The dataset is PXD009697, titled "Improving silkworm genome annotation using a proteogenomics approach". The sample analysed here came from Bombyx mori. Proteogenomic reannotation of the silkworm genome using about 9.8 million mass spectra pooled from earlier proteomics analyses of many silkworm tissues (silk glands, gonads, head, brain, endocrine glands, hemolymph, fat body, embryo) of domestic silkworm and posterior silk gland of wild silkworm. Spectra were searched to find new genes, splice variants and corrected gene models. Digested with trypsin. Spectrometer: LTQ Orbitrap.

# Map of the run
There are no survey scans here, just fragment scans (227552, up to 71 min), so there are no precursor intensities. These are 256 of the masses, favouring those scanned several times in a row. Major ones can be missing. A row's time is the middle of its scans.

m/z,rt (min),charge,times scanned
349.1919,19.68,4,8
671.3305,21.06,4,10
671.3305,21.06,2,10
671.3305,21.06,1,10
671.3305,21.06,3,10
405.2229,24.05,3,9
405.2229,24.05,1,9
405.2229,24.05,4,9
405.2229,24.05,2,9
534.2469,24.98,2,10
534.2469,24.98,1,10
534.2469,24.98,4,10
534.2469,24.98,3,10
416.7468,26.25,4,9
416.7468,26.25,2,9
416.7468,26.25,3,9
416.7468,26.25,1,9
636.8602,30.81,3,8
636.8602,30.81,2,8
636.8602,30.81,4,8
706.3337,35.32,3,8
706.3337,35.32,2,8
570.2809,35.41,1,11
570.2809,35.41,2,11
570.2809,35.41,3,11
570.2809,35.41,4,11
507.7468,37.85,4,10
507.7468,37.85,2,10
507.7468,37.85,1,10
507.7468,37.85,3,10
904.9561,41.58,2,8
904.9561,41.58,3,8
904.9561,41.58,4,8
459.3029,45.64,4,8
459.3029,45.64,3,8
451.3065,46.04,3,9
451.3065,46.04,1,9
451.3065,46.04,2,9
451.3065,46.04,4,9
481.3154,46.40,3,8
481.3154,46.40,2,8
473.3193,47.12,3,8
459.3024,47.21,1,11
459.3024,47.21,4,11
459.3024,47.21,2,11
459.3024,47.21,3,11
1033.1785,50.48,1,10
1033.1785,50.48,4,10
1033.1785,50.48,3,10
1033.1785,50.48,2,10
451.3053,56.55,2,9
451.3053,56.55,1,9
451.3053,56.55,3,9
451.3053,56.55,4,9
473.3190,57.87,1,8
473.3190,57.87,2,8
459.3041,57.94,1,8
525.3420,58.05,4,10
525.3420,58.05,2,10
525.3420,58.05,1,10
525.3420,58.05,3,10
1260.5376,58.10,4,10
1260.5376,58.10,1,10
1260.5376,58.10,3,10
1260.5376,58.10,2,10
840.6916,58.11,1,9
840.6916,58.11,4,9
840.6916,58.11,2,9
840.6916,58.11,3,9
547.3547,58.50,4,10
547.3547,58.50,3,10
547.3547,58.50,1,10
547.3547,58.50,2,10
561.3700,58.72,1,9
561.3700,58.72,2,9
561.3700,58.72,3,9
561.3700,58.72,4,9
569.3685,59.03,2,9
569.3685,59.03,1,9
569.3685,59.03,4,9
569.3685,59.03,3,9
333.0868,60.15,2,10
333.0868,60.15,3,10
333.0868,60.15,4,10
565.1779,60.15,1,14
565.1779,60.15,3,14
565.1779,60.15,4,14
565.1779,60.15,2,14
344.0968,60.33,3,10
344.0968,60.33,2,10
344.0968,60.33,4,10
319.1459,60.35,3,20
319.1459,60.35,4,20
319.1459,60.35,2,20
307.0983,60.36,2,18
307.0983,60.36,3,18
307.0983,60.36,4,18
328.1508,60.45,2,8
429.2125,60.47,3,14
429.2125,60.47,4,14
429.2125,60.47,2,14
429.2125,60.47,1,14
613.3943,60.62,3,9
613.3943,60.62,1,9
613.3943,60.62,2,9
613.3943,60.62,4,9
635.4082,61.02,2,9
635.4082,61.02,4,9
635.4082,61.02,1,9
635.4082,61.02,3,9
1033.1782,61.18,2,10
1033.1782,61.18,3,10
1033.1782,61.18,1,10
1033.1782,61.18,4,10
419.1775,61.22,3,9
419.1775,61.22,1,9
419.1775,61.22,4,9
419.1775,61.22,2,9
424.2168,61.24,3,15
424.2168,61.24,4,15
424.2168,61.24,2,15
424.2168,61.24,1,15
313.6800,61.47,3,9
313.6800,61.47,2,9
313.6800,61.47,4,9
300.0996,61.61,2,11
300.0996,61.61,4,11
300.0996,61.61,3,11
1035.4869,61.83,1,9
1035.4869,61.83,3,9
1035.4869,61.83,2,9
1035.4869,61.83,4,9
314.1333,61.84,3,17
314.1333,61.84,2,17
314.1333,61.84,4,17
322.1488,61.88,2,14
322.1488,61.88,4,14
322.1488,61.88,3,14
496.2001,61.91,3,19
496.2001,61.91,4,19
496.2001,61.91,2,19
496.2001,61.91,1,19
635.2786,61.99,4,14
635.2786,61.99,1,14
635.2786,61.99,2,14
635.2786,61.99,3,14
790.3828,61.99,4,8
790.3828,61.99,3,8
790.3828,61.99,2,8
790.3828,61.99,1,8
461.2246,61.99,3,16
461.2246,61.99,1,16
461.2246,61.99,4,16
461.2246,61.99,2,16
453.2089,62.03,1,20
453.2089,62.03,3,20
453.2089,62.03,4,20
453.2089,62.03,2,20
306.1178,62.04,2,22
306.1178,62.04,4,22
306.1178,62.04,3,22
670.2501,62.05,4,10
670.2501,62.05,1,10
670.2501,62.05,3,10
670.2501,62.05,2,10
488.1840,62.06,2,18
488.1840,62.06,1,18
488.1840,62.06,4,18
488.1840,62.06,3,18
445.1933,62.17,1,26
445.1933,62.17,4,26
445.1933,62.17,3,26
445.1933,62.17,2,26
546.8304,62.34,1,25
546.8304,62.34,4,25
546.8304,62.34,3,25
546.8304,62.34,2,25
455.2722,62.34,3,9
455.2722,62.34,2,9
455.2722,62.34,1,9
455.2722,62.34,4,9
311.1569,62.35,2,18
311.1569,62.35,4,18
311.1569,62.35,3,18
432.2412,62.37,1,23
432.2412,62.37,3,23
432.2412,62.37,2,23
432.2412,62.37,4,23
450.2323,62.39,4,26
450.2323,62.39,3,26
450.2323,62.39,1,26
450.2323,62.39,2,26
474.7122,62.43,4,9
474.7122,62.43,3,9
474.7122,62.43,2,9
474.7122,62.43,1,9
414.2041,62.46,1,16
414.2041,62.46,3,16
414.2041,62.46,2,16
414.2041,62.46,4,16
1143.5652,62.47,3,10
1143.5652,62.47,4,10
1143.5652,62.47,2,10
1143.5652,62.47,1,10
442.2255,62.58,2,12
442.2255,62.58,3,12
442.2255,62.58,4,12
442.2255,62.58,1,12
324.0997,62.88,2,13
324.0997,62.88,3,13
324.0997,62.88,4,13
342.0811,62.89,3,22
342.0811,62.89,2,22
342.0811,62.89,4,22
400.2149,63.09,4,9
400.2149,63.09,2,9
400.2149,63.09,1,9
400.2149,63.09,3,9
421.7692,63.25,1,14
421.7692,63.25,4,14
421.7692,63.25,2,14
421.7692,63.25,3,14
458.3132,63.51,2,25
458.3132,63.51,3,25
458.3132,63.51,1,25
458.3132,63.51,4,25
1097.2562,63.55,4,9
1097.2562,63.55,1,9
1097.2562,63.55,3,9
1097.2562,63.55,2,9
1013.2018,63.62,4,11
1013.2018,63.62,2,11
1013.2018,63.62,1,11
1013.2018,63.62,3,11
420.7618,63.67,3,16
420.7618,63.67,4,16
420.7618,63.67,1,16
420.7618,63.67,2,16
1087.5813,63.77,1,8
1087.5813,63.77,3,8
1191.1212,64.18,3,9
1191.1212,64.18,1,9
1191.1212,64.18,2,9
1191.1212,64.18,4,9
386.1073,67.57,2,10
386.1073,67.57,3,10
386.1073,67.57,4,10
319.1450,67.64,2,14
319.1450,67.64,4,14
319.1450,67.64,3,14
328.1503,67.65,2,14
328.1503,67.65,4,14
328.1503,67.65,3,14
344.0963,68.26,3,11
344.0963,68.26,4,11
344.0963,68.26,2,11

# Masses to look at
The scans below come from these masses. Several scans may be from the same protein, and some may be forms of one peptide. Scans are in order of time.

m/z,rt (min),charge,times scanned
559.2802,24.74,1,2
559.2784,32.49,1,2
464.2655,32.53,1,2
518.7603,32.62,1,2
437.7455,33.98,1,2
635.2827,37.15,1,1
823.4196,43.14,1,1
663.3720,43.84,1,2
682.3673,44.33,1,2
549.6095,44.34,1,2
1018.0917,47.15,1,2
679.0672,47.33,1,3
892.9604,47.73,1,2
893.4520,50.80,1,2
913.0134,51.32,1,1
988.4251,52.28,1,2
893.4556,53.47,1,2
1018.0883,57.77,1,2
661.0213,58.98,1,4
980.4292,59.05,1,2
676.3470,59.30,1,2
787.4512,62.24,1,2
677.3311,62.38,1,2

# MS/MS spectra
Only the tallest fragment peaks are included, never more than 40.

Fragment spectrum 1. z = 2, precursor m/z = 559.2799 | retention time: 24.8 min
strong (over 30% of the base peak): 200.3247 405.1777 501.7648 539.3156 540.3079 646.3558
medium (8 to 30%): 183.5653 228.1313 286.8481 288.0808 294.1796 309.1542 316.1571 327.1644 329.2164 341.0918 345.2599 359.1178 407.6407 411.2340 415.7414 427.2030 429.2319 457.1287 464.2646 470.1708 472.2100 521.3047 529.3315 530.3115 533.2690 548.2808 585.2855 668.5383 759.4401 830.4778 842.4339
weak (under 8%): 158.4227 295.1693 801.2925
Labelled peaks: b3 288.0808, b4 359.1178, y3 405.1777, y7²⁺ 415.7414, y9²⁺ 501.7648, y4 533.2690, b6 585.2855, y5 646.3558, y6 759.4401, y7 830.4778
Sequence: DGDALLKPC[+58.0055]K - probable
Source protein: Hemolymph juvenile hormone binding protein (hJHBP, Q9U556)

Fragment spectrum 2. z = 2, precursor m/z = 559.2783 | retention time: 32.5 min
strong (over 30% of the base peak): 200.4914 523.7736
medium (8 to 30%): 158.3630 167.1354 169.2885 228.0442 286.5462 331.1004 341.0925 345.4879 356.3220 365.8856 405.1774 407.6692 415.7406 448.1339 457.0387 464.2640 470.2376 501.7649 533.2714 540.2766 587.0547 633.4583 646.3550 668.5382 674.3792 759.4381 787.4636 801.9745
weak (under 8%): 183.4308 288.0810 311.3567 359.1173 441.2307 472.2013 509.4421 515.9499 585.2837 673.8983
Same precursor as scan 1, but 8 min later. Recurring here: that scan's b4, b6, y3, y4, y5, y6, y7²⁺ and y9²⁺.
Labelled peaks: b3 288.0810, b4 359.1173, y3 405.1774, y7²⁺ 415.7406, b5 472.2013, y9²⁺ 501.7649, y4 533.2714, b6 585.2837, y5 646.3550, y6 759.4381
Sequence: DGDALLKPC[+58.0055]K - probable
Source protein: Hemolymph juvenile hormone binding protein (hJHBP, Q9U556)

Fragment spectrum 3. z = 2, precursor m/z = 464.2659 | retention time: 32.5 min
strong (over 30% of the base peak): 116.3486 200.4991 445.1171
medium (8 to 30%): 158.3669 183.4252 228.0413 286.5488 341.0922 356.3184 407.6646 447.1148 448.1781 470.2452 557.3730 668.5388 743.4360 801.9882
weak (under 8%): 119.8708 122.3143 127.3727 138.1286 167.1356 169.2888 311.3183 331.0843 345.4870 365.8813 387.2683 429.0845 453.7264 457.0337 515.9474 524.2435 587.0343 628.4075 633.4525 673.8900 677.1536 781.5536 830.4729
Labelled peaks: y3 387.2683, y5 557.3730, y6 628.4075, y7 743.4360, y8 830.4729
Sequence: PSDAGIVIR - probable
Source protein: Hemolymph juvenile hormone binding protein (hJHBP, Q9U556)

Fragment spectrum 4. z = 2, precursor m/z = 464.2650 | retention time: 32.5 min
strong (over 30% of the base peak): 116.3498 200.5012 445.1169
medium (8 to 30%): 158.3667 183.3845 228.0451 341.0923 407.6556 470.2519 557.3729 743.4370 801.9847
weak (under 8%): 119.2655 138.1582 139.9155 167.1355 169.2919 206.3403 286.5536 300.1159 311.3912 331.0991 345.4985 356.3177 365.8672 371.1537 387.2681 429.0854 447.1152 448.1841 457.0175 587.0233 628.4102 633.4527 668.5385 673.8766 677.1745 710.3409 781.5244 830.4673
The same precursor as scan 3 and at about the same time. Shared peaks include that scan's y3, y5, y6, y7 and y8.
Labelled peaks: b3 300.1159, b4 371.1537, y3 387.2681, y5 557.3729, y6 628.4102, y7 743.4370, y8 830.4673
Sequence: PSDAGIVIR - probable
Source protein: Hemolymph juvenile hormone binding protein (hJHBP, Q9U556)

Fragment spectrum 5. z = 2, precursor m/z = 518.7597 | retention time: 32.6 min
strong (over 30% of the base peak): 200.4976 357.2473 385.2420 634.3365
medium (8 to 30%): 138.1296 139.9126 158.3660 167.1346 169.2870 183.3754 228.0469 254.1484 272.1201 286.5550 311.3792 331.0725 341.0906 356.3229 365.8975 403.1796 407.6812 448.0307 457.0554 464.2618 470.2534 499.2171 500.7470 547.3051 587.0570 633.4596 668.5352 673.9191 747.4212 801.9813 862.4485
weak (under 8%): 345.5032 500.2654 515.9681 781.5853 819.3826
Labelled peaks: b4 403.1796, y5 547.3051, y6 634.3365, y7 747.4212, y8 862.4485
Sequence: SSDLSSALEK - favoured
Source protein: Hemolymph juvenile hormone binding protein (hJHBP, Q9U556), if the peptide is right

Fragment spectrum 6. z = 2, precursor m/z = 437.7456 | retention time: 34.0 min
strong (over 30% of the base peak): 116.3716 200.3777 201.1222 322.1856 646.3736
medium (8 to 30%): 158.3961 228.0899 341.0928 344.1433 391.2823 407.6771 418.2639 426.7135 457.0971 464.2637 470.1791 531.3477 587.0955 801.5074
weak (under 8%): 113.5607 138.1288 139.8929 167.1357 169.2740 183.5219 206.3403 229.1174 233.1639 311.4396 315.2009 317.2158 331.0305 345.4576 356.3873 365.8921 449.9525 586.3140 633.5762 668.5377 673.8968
Labelled peaks: a2 201.1222, b2 229.1174, y3 317.2158, b3 344.1433, y4 418.2639, y5 531.3477, y6 646.3736
Sequence: N[Deamidated]LN[Deamidated]ITGLK - probable
Source protein: Hemolymph juvenile hormone binding protein (hJHBP, Q9U556)

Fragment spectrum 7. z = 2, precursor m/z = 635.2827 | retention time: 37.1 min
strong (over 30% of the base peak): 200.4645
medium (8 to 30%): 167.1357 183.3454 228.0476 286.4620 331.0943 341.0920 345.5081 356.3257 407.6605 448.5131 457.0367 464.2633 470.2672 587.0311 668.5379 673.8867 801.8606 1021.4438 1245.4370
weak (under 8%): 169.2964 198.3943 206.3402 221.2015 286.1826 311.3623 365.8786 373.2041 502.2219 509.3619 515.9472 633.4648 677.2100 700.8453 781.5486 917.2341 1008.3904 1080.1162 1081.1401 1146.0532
Labelled peaks: y3 373.2041, y9-H2O²⁺ 502.2219, b9-H2O 1008.3904, y9 1021.4438
Sequence: TFTC[+58.0055]ESIGEPK - outside chance
Source protein: Hemolymph juvenile hormone binding protein (hJHBP, Q9U556), if the peptide is right

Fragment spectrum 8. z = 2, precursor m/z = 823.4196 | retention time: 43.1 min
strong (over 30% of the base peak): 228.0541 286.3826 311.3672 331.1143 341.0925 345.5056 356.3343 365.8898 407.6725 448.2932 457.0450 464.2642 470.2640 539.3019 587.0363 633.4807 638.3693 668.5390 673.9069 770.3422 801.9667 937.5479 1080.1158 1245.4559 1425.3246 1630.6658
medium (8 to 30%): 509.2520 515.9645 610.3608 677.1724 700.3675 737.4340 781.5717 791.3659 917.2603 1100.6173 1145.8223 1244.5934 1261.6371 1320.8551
Labelled peaks: y4 539.3019, y5 638.3693, y6 737.4340, y8 937.5479, y9 1100.6173, b11 1244.5934, y10 1261.6371
Sequence: IAEAC[+58.0055]YISVVHNIR - probable
Source protein: Hemolymph juvenile hormone binding protein (hJHBP, Q9U556)

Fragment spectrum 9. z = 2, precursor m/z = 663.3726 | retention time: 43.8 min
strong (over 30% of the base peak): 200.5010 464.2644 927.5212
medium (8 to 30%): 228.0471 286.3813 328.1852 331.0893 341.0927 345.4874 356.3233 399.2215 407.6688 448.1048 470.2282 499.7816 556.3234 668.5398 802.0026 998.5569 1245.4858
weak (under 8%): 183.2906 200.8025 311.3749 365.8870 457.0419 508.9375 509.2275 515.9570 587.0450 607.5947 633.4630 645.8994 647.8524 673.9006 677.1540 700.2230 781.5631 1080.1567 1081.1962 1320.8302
Labelled peaks: b3 328.1852, b4 399.2215, y9²⁺ 464.2644, y10²⁺ 499.7816, y11²⁺ 556.3234, y9 927.5212, y10 998.5569
Sequence: DVIAPSDAGIVIR - favoured
Source protein: Hemolymph juvenile hormone binding protein (hJHBP, Q9U556), if the peptide is right

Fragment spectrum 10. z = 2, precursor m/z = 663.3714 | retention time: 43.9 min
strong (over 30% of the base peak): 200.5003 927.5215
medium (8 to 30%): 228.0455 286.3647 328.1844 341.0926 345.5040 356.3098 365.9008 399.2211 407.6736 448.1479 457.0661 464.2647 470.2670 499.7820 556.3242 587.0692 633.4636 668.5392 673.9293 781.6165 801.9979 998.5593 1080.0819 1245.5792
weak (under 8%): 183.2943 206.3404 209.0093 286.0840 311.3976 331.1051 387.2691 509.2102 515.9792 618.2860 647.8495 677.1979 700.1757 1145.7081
Labelled peaks: b3 328.1844, y3 387.2691, b4 399.2211, y9²⁺ 464.2647, y10²⁺ 499.7820, y11²⁺ 556.3242, y9 927.5215, y10 998.5593
Sequence: DVIAPSDAGIVIR - favoured
Source protein: Hemolymph juvenile hormone binding protein (hJHBP, Q9U556), if the peptide is right

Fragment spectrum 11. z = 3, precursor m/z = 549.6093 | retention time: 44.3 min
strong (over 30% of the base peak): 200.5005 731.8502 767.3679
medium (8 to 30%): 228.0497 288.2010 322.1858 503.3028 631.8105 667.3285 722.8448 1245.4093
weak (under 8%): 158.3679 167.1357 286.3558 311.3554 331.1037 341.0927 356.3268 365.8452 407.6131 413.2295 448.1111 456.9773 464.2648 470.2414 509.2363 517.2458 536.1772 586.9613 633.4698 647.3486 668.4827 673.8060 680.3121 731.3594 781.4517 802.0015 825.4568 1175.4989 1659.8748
Labelled peaks: y2 288.2010, y7²⁺ 413.2295, y10²⁺ 631.8105, y11²⁺ 667.3285, b12²⁺ 680.3121, y12-H2O²⁺ 722.8448, y12²⁺ 731.8502, y13²⁺ 767.3679, y7 825.4568
Sequence: IAEAC[+58.0055]YISVVHN[+0.9840]IR - probable
Source protein: Hemolymph juvenile hormone binding protein (hJHBP, Q9U556)

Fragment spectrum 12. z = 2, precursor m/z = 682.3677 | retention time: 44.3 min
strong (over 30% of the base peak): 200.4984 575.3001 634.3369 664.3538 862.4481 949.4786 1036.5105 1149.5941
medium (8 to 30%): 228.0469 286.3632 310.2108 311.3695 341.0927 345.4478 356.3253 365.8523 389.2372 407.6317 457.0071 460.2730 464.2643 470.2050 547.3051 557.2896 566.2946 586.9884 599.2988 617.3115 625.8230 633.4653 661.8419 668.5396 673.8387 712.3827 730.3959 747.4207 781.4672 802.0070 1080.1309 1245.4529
Labelled peaks: b3-H2O 310.2108, y3 389.2372, y4 460.2730, y5 547.3051, y11-H2O²⁺ 566.2946, y11²⁺ 575.3001, b6-H2O 599.2988, b6 617.3115, y12²⁺ 625.8230, y6 634.3369, b7-H2O 712.3827, b7 730.3959, y7 747.4207, y8 862.4481, y9 949.4786, y10 1036.5105, y11 1149.5941
Sequence: ITLSSDLSSALEK - secure
Source protein: Hemolymph juvenile hormone binding protein (hJHBP, Q9U556)

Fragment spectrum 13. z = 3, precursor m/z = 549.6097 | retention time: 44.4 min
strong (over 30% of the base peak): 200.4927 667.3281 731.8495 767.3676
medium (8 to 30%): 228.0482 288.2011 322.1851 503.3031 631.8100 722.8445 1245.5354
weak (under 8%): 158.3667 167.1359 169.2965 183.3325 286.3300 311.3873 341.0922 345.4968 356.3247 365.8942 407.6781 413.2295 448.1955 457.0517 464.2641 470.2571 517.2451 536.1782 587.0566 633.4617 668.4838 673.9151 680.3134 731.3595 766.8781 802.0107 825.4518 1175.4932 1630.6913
Same precursor as scan 11 and at about the same time. The peaks in common include that scan's b12²⁺, y2, y7, y7²⁺, y10²⁺, y11²⁺, y12²⁺ and y13²⁺.
Labelled peaks: y2 288.2011, y7²⁺ 413.2295, y10²⁺ 631.8100, y11²⁺ 667.3281, b12²⁺ 680.3134, y12-H2O²⁺ 722.8445, y12²⁺ 731.8495, y13²⁺ 767.3676, y7 825.4518
Sequence: IAEAC[+58.0055]YISVVHN[+0.9840]IR - probable
Source protein: Hemolymph juvenile hormone binding protein (hJHBP, Q9U556)

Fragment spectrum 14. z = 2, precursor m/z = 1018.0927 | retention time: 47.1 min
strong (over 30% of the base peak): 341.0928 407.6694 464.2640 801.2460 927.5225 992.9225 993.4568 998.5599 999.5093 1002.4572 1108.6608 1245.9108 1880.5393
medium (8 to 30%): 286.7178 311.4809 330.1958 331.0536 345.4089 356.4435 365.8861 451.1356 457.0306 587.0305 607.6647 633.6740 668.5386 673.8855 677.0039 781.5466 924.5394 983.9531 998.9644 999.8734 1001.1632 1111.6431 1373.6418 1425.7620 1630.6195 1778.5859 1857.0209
Labelled peaks: b9 924.5394, y9 927.5225, y10 998.5599, b11 1108.6608, y11 1111.6431
Sequence: PLVVTSLDVIAPSDAGIVIR - uncertain
Source protein: Hemolymph juvenile hormone binding protein (hJHBP, Q9U556), if the peptide is right

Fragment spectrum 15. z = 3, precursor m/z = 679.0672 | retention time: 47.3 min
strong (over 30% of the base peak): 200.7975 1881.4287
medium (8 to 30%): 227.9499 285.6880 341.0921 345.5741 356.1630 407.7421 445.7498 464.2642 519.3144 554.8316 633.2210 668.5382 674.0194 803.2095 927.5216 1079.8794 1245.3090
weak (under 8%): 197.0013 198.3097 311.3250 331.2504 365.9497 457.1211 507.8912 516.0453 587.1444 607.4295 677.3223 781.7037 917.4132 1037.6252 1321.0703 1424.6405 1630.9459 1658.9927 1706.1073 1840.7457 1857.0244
Labelled peaks: y9²⁺ 464.2642, y9 927.5216, b10 1037.6252
Sequence: PLVVTSLDVIAPSDAGIVIR - uncertain
Source protein: Hemolymph juvenile hormone binding protein (hJHBP, Q9U556), if the peptide is right

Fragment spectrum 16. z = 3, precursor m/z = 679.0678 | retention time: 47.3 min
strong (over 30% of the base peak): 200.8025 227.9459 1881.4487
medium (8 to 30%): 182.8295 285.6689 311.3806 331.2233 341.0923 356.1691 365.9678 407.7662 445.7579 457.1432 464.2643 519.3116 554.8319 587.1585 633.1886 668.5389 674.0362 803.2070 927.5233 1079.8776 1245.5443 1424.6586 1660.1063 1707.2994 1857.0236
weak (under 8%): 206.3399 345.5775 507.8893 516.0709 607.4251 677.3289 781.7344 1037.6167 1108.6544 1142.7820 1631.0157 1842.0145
Labelled peaks: y9²⁺ 464.2643, y9 927.5233, b10 1037.6167, b11 1108.6544
Sequence: PLVVTSLDVIAPSDAGIVIR - uncertain
Source protein: Hemolymph juvenile hormone binding protein (hJHBP, Q9U556), if the peptide is right

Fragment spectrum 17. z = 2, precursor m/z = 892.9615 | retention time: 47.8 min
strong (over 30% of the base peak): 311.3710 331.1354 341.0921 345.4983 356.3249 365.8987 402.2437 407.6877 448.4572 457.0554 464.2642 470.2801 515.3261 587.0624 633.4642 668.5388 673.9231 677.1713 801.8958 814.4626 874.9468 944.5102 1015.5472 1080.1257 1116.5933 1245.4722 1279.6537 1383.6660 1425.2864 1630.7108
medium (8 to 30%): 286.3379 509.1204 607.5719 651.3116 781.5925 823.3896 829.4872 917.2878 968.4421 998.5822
Labelled peaks: y4 402.2437, y5 515.3261, b6-H2O 651.3116, b8-H2O 823.3896, y8 829.4872, y9 944.5102, y10 1015.5472, y11 1116.5933, y12 1279.6537, b13 1383.6660
Sequence: SFTGLYTADTNVIGAVR - probable
Source protein: Hemolymph juvenile hormone binding protein (hJHBP, Q9U556)

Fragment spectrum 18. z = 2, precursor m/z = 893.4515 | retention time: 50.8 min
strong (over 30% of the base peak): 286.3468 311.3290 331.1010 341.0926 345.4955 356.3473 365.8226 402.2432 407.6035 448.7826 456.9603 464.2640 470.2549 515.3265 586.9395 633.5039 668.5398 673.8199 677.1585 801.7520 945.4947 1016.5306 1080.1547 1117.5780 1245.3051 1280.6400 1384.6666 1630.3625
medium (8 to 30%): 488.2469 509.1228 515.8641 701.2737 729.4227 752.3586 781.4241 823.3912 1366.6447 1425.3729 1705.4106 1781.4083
Relative to scan 17, this peptide measures about 0.98 Da heavier. Shared peaks include that scan's y4 and y5. Shifted by that mass: scan 17's b13 to 1384.6666, y9 to 945.4947, y10 to 1016.5306, y11 to 1117.5780, y12 to 1280.6400.
Labelled peaks: y4 402.2432, b5-H2O 488.2469, y5 515.3265, y7 729.4227, b7-H2O 752.3586, b8-H2O 823.3912, y9 945.4947, y10 1016.5306, y11 1117.5780, y12 1280.6400, b13-H2O 1366.6447, b13 1384.6666
Sequence: SFTGLYTADTN[Deamidated]VIGAVR - probable
Source protein: Hemolymph juvenile hormone binding protein (hJHBP, Q9U556)

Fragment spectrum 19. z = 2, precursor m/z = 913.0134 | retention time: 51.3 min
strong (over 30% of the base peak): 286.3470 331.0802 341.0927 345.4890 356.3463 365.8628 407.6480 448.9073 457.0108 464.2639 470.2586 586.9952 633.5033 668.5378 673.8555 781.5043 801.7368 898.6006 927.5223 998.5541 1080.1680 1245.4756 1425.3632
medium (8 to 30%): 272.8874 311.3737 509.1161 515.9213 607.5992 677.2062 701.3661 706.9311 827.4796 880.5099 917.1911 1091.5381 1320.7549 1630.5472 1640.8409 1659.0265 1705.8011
Labelled peaks: y9²⁺ 464.2639, b8 827.4796, b9-H2O 880.5099, y9 927.5223, y10 998.5541
Sequence: VVTSLDVIAPSDAGIVIR - uncertain
Source protein: Hemolymph juvenile hormone binding protein (hJHBP, Q9U556), if the peptide is right

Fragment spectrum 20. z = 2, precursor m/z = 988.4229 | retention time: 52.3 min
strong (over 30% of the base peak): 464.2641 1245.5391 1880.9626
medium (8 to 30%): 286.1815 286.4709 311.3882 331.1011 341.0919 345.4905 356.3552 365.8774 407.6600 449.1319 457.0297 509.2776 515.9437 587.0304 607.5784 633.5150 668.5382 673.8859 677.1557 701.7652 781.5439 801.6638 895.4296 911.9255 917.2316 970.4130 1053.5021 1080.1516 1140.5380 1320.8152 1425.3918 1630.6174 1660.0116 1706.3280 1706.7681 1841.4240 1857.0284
Labelled peaks: y7 895.4296, y9 1053.5021, y10 1140.5380
Sequence: LGDM[+15.9949]Q[+0.9840]C[+58.0055]LSSATEQ[+0.9840]FLEK - uncertain; else LGDM[+15.9949]QC[+58.0055]LSSATEQ[+0.9840]FLEK as its M+1 isotope - outside chance
Either deamidation, or the instrument picked a heavier isotope.
Source protein: Hemolymph juvenile hormone binding protein (hJHBP, Q9U556), if the peptide is right

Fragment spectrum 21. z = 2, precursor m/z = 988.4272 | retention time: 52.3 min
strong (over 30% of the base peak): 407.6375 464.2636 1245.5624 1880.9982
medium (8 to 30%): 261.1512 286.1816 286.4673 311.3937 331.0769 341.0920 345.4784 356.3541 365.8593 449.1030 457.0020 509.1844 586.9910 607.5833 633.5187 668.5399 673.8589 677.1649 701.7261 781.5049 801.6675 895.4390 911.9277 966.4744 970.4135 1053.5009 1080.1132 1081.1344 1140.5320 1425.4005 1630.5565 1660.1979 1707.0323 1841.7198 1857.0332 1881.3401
Labelled peaks: y7 895.4390, y8 966.4744, y9 1053.5009, y10 1140.5320
Sequence: LGDM[+15.9949]Q[+0.9840]C[+58.0055]LSSATEQ[+0.9840]FLEK - favoured; else LGDM[+15.9949]QC[+58.0055]LSSATEQ[+0.9840]FLEK as its M+1 isotope - outside chance
Either deamidation, or the instrument picked a heavier isotope.
Source protein: Hemolymph juvenile hormone binding protein (hJHBP, Q9U556), if the peptide is right

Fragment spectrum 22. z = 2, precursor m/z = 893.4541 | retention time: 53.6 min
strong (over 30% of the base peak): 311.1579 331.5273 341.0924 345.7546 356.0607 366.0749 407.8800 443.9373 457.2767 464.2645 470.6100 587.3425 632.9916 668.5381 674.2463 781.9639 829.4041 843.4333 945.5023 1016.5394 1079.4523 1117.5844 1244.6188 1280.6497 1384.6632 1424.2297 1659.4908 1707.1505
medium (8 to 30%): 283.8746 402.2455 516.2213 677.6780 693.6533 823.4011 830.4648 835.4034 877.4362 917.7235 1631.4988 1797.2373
The same precursor as scan 18, but 3 min later. Recurring here: that scan's b13, y4, y9, y10, y11 and y12.
Labelled peaks: y4 402.2455, b8-H2O 823.4011, y9 945.5023, y10 1016.5394, y11 1117.5844, y12 1280.6497, b13 1384.6632
Sequence: SFTGLYTADTN[Deamidated]VIGAVR - probable
Source protein: Hemolymph juvenile hormone binding protein (hJHBP, Q9U556)

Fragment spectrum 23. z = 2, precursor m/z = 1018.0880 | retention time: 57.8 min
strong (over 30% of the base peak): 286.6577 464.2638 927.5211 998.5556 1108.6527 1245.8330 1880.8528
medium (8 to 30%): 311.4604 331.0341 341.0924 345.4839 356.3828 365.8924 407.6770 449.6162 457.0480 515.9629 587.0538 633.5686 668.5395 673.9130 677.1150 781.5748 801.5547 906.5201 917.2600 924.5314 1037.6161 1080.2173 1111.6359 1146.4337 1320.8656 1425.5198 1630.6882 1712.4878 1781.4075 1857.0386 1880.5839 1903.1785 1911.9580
Labelled peaks: b9-H2O 906.5201, b9 924.5314, y9 927.5211, y10 998.5556, b10 1037.6161, b11 1108.6527, y11 1111.6359
Sequence: PLVVTSLDVIAPSDAGIVIR - uncertain
Source protein: Hemolymph juvenile hormone binding protein (hJHBP, Q9U556), if the peptide is right

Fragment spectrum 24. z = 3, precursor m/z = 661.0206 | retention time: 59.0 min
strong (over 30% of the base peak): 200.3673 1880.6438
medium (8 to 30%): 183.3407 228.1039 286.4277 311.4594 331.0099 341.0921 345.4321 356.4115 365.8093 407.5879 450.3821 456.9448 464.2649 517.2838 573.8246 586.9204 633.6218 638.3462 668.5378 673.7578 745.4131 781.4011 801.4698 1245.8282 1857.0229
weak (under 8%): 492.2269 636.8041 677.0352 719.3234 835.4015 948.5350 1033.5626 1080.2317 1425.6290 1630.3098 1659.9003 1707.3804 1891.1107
Labelled peaks: nothing assigned
Sequence: no reliable match

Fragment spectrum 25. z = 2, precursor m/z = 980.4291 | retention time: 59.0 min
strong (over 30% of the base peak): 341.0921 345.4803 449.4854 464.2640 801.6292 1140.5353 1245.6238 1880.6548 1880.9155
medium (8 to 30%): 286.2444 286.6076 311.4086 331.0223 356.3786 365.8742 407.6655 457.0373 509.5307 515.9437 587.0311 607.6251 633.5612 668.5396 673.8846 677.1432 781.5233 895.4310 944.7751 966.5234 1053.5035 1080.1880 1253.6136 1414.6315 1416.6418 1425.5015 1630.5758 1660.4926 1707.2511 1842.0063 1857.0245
Labelled peaks: y7 895.4310, y9 1053.5035, y10 1140.5353, y11 1253.6136, y12 1414.6315
Sequence: LGDMQ[+0.9840]C[+58.0055]LSSATEQ[+0.9840]FLEK - favoured; else LGDMQC[+58.0055]LSSATEQ[+0.9840]FLEK as its M+1 isotope - outside chance
Either deamidation, or the instrument picked a heavier isotope.
Source protein: Hemolymph juvenile hormone binding protein (hJHBP, Q9U556)

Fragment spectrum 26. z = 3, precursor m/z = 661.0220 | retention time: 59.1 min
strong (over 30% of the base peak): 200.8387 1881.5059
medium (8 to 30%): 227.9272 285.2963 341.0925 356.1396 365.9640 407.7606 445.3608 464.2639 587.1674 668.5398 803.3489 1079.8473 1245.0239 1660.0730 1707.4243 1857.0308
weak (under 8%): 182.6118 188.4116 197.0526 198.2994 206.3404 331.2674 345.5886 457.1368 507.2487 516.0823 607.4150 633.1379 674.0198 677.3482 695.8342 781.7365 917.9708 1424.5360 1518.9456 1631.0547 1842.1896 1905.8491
Labelled peaks: nothing assigned
Sequence: not identified

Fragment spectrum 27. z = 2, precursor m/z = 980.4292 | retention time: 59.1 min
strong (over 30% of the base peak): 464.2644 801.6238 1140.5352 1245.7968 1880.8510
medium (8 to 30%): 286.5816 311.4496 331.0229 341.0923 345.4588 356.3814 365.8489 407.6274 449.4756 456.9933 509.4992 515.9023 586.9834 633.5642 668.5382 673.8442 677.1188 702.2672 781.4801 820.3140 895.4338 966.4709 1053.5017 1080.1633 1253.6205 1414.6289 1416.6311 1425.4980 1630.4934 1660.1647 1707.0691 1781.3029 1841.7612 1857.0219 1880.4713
Labelled peaks: b7 820.3140, y7 895.4338, y8 966.4709, y9 1053.5017, y10 1140.5352, y11 1253.6205, y12 1414.6289
Sequence: LGDMQ[+0.9840]C[+58.0055]LSSATEQ[+0.9840]FLEK - probable
Source protein: Hemolymph juvenile hormone binding protein (hJHBP, Q9U556)

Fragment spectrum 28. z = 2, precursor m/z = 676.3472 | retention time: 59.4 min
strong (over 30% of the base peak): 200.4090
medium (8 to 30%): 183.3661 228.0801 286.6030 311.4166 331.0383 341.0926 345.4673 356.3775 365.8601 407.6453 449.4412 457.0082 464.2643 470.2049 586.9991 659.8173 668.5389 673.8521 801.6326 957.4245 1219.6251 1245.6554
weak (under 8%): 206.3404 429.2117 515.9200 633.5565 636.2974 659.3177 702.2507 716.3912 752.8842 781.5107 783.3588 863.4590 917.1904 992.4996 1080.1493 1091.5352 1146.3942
Labelled peaks: y5 636.2974, b7 716.3912, y6 783.3588, b8 863.4590, y8 957.4245, b9 992.4996, b11 1219.6251
Sequence: ILPASSFFENLN - probable
Source protein: Hemolymph juvenile hormone binding protein (hJHBP, Q9U556)

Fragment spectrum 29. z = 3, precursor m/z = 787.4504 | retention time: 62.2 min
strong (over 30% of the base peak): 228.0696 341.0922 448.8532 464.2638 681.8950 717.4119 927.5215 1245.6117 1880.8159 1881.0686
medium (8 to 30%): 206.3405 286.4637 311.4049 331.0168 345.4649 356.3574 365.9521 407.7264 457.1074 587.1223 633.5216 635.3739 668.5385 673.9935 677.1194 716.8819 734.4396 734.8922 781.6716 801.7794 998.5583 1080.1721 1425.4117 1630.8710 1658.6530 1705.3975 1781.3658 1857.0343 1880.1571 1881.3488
Labelled peaks: y9²⁺ 464.2638, b6 635.3739, b7 734.4396, y9 927.5215, y10 998.5583
Sequence: PIDPLVVTSLDVIAPSDAGIVIR - uncertain
Source protein: Hemolymph juvenile hormone binding protein (hJHBP, Q9U556), if the peptide is right

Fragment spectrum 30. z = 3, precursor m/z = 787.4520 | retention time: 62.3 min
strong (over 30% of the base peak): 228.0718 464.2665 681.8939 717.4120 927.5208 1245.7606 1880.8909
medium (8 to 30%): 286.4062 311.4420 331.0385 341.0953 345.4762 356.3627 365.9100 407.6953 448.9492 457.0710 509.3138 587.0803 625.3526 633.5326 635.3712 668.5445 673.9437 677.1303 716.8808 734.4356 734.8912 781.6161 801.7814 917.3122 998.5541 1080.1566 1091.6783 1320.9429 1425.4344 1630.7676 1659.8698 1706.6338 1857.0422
Labelled peaks: y9²⁺ 464.2665, b6 635.3712, b7 734.4356, y9 927.5208, y10 998.5541
Sequence: PIDPLVVTSLDVIAPSDAGIVIR - uncertain
Source protein: Hemolymph juvenile hormone binding protein (hJHBP, Q9U556), if the peptide is right

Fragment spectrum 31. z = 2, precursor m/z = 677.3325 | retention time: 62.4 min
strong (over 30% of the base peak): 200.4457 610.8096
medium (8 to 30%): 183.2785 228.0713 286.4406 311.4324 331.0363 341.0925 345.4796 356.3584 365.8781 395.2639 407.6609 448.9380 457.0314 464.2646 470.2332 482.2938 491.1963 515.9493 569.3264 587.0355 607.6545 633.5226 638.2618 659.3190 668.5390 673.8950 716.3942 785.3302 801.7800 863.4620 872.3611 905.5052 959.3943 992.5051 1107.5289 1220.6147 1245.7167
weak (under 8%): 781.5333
Compared with scan 28, this peptide measures about 1.97 Da heavier. Recurring here: that scan's b7, b8 and b9. Moved by the same mass: that scan's y5 to 638.2618, y6 to 785.3302, y8 to 959.3943.
Labelled peaks: b4 395.2639, b5 482.2938, y4 491.1963, b6 569.3264, y5 638.2618, b7 716.3942, y6 785.3302, b8 863.4620, y7 872.3611, y8 959.3943, b9 992.5051, b10 1107.5289, b11 1220.6147
Sequence: ILPASSFFEN[Deamidated]LN[Deamidated] - secure
Source protein: Hemolymph juvenile hormone binding protein (hJHBP, Q9U556)

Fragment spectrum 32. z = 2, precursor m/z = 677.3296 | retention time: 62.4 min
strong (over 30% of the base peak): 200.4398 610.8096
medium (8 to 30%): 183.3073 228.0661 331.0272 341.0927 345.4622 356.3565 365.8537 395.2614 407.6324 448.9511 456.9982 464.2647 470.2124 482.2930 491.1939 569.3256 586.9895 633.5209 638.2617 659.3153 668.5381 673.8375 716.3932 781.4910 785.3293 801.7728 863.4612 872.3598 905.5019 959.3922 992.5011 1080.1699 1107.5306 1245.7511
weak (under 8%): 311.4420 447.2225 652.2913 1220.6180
The same precursor as scan 31 and at about the same time. The peaks in common include scan 31's b9, b10, b11, y4, y5, y6, y7 and y8.
Labelled peaks: b4 395.2614, b5 482.2930, y4 491.1939, b6 569.3256, y5 638.2617, b7 716.3932, y6 785.3293, b8 863.4612, y7 872.3598, y8 959.3922, b9 992.5011, b10 1107.5306, b11 1220.6180
Sequence: ILPASSFFEN[Deamidated]LN[Deamidated] - secure
Source protein: Hemolymph juvenile hormone binding protein (hJHBP, Q9U556)

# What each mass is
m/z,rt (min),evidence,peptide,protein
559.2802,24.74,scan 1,DGDALLKPC[+58.0055]K,hJHBP
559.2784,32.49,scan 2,DGDALLKPC[+58.0055]K,hJHBP
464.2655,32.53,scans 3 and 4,PSDAGIVIR,hJHBP
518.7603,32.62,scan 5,SSDLSSALEK (uncertain),"hJHBP, if the peptide is right"
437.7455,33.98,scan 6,N[Deamidated]LN[Deamidated]ITGLK,hJHBP
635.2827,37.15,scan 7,TFTC[+58.0055]ESIGEPK (only a guess),"hJHBP, if the peptide is right"
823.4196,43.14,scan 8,IAEAC[+58.0055]YISVVHNIR,hJHBP
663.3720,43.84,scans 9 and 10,DVIAPSDAGIVIR (uncertain),"hJHBP, if the peptide is right"
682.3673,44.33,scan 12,ITLSSDLSSALEK,hJHBP
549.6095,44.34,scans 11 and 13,IAEAC[+58.0055]YISVVHN[+0.9840]IR,hJHBP
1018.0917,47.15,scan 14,PLVVTSLDVIAPSDAGIVIR (uncertain),"hJHBP, if the peptide is right"
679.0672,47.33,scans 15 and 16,PLVVTSLDVIAPSDAGIVIR (uncertain),"hJHBP, if the peptide is right"
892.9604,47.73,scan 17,SFTGLYTADTNVIGAVR,hJHBP
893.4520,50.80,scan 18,SFTGLYTADTN[Deamidated]VIGAVR,hJHBP
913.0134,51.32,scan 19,VVTSLDVIAPSDAGIVIR (only a guess),"hJHBP, if the peptide is right"
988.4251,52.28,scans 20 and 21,LGDM[+15.9949]Q[+0.9840]C[+58.0055]LSSATEQ[+0.9840]FLEK (uncertain),"hJHBP, if the peptide is right"
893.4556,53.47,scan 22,SFTGLYTADTN[Deamidated]VIGAVR,hJHBP
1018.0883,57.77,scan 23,PLVVTSLDVIAPSDAGIVIR (uncertain),"hJHBP, if the peptide is right"
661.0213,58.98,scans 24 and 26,unassigned,-
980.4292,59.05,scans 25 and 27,LGDMQ[+0.9840]C[+58.0055]LSSATEQ[+0.9840]FLEK,hJHBP
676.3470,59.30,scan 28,ILPASSFFENLN,hJHBP
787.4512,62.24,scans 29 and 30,PIDPLVVTSLDVIAPSDAGIVIR (uncertain),"hJHBP, if the peptide is right"
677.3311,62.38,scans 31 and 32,ILPASSFFEN[Deamidated]LN[Deamidated],hJHBP

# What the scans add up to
- Scans 1, 2, 3, 4, 6, 8, 11, 12, 13, 17, 18, 22, 25, 27, 28, 31 and 32: 8 peptides of Hemolymph juvenile hormone binding protein (hJHBP, Q9U556). These scans cover residues 19-45, 71-79, 82-89, 129-145, 177-189, 214-227 and 232-243 of its 243 residues. Scans 5, 7, 9, 10, 14, 15, 16, 19, 20, 21, 23, 29 and 30 may belong here too.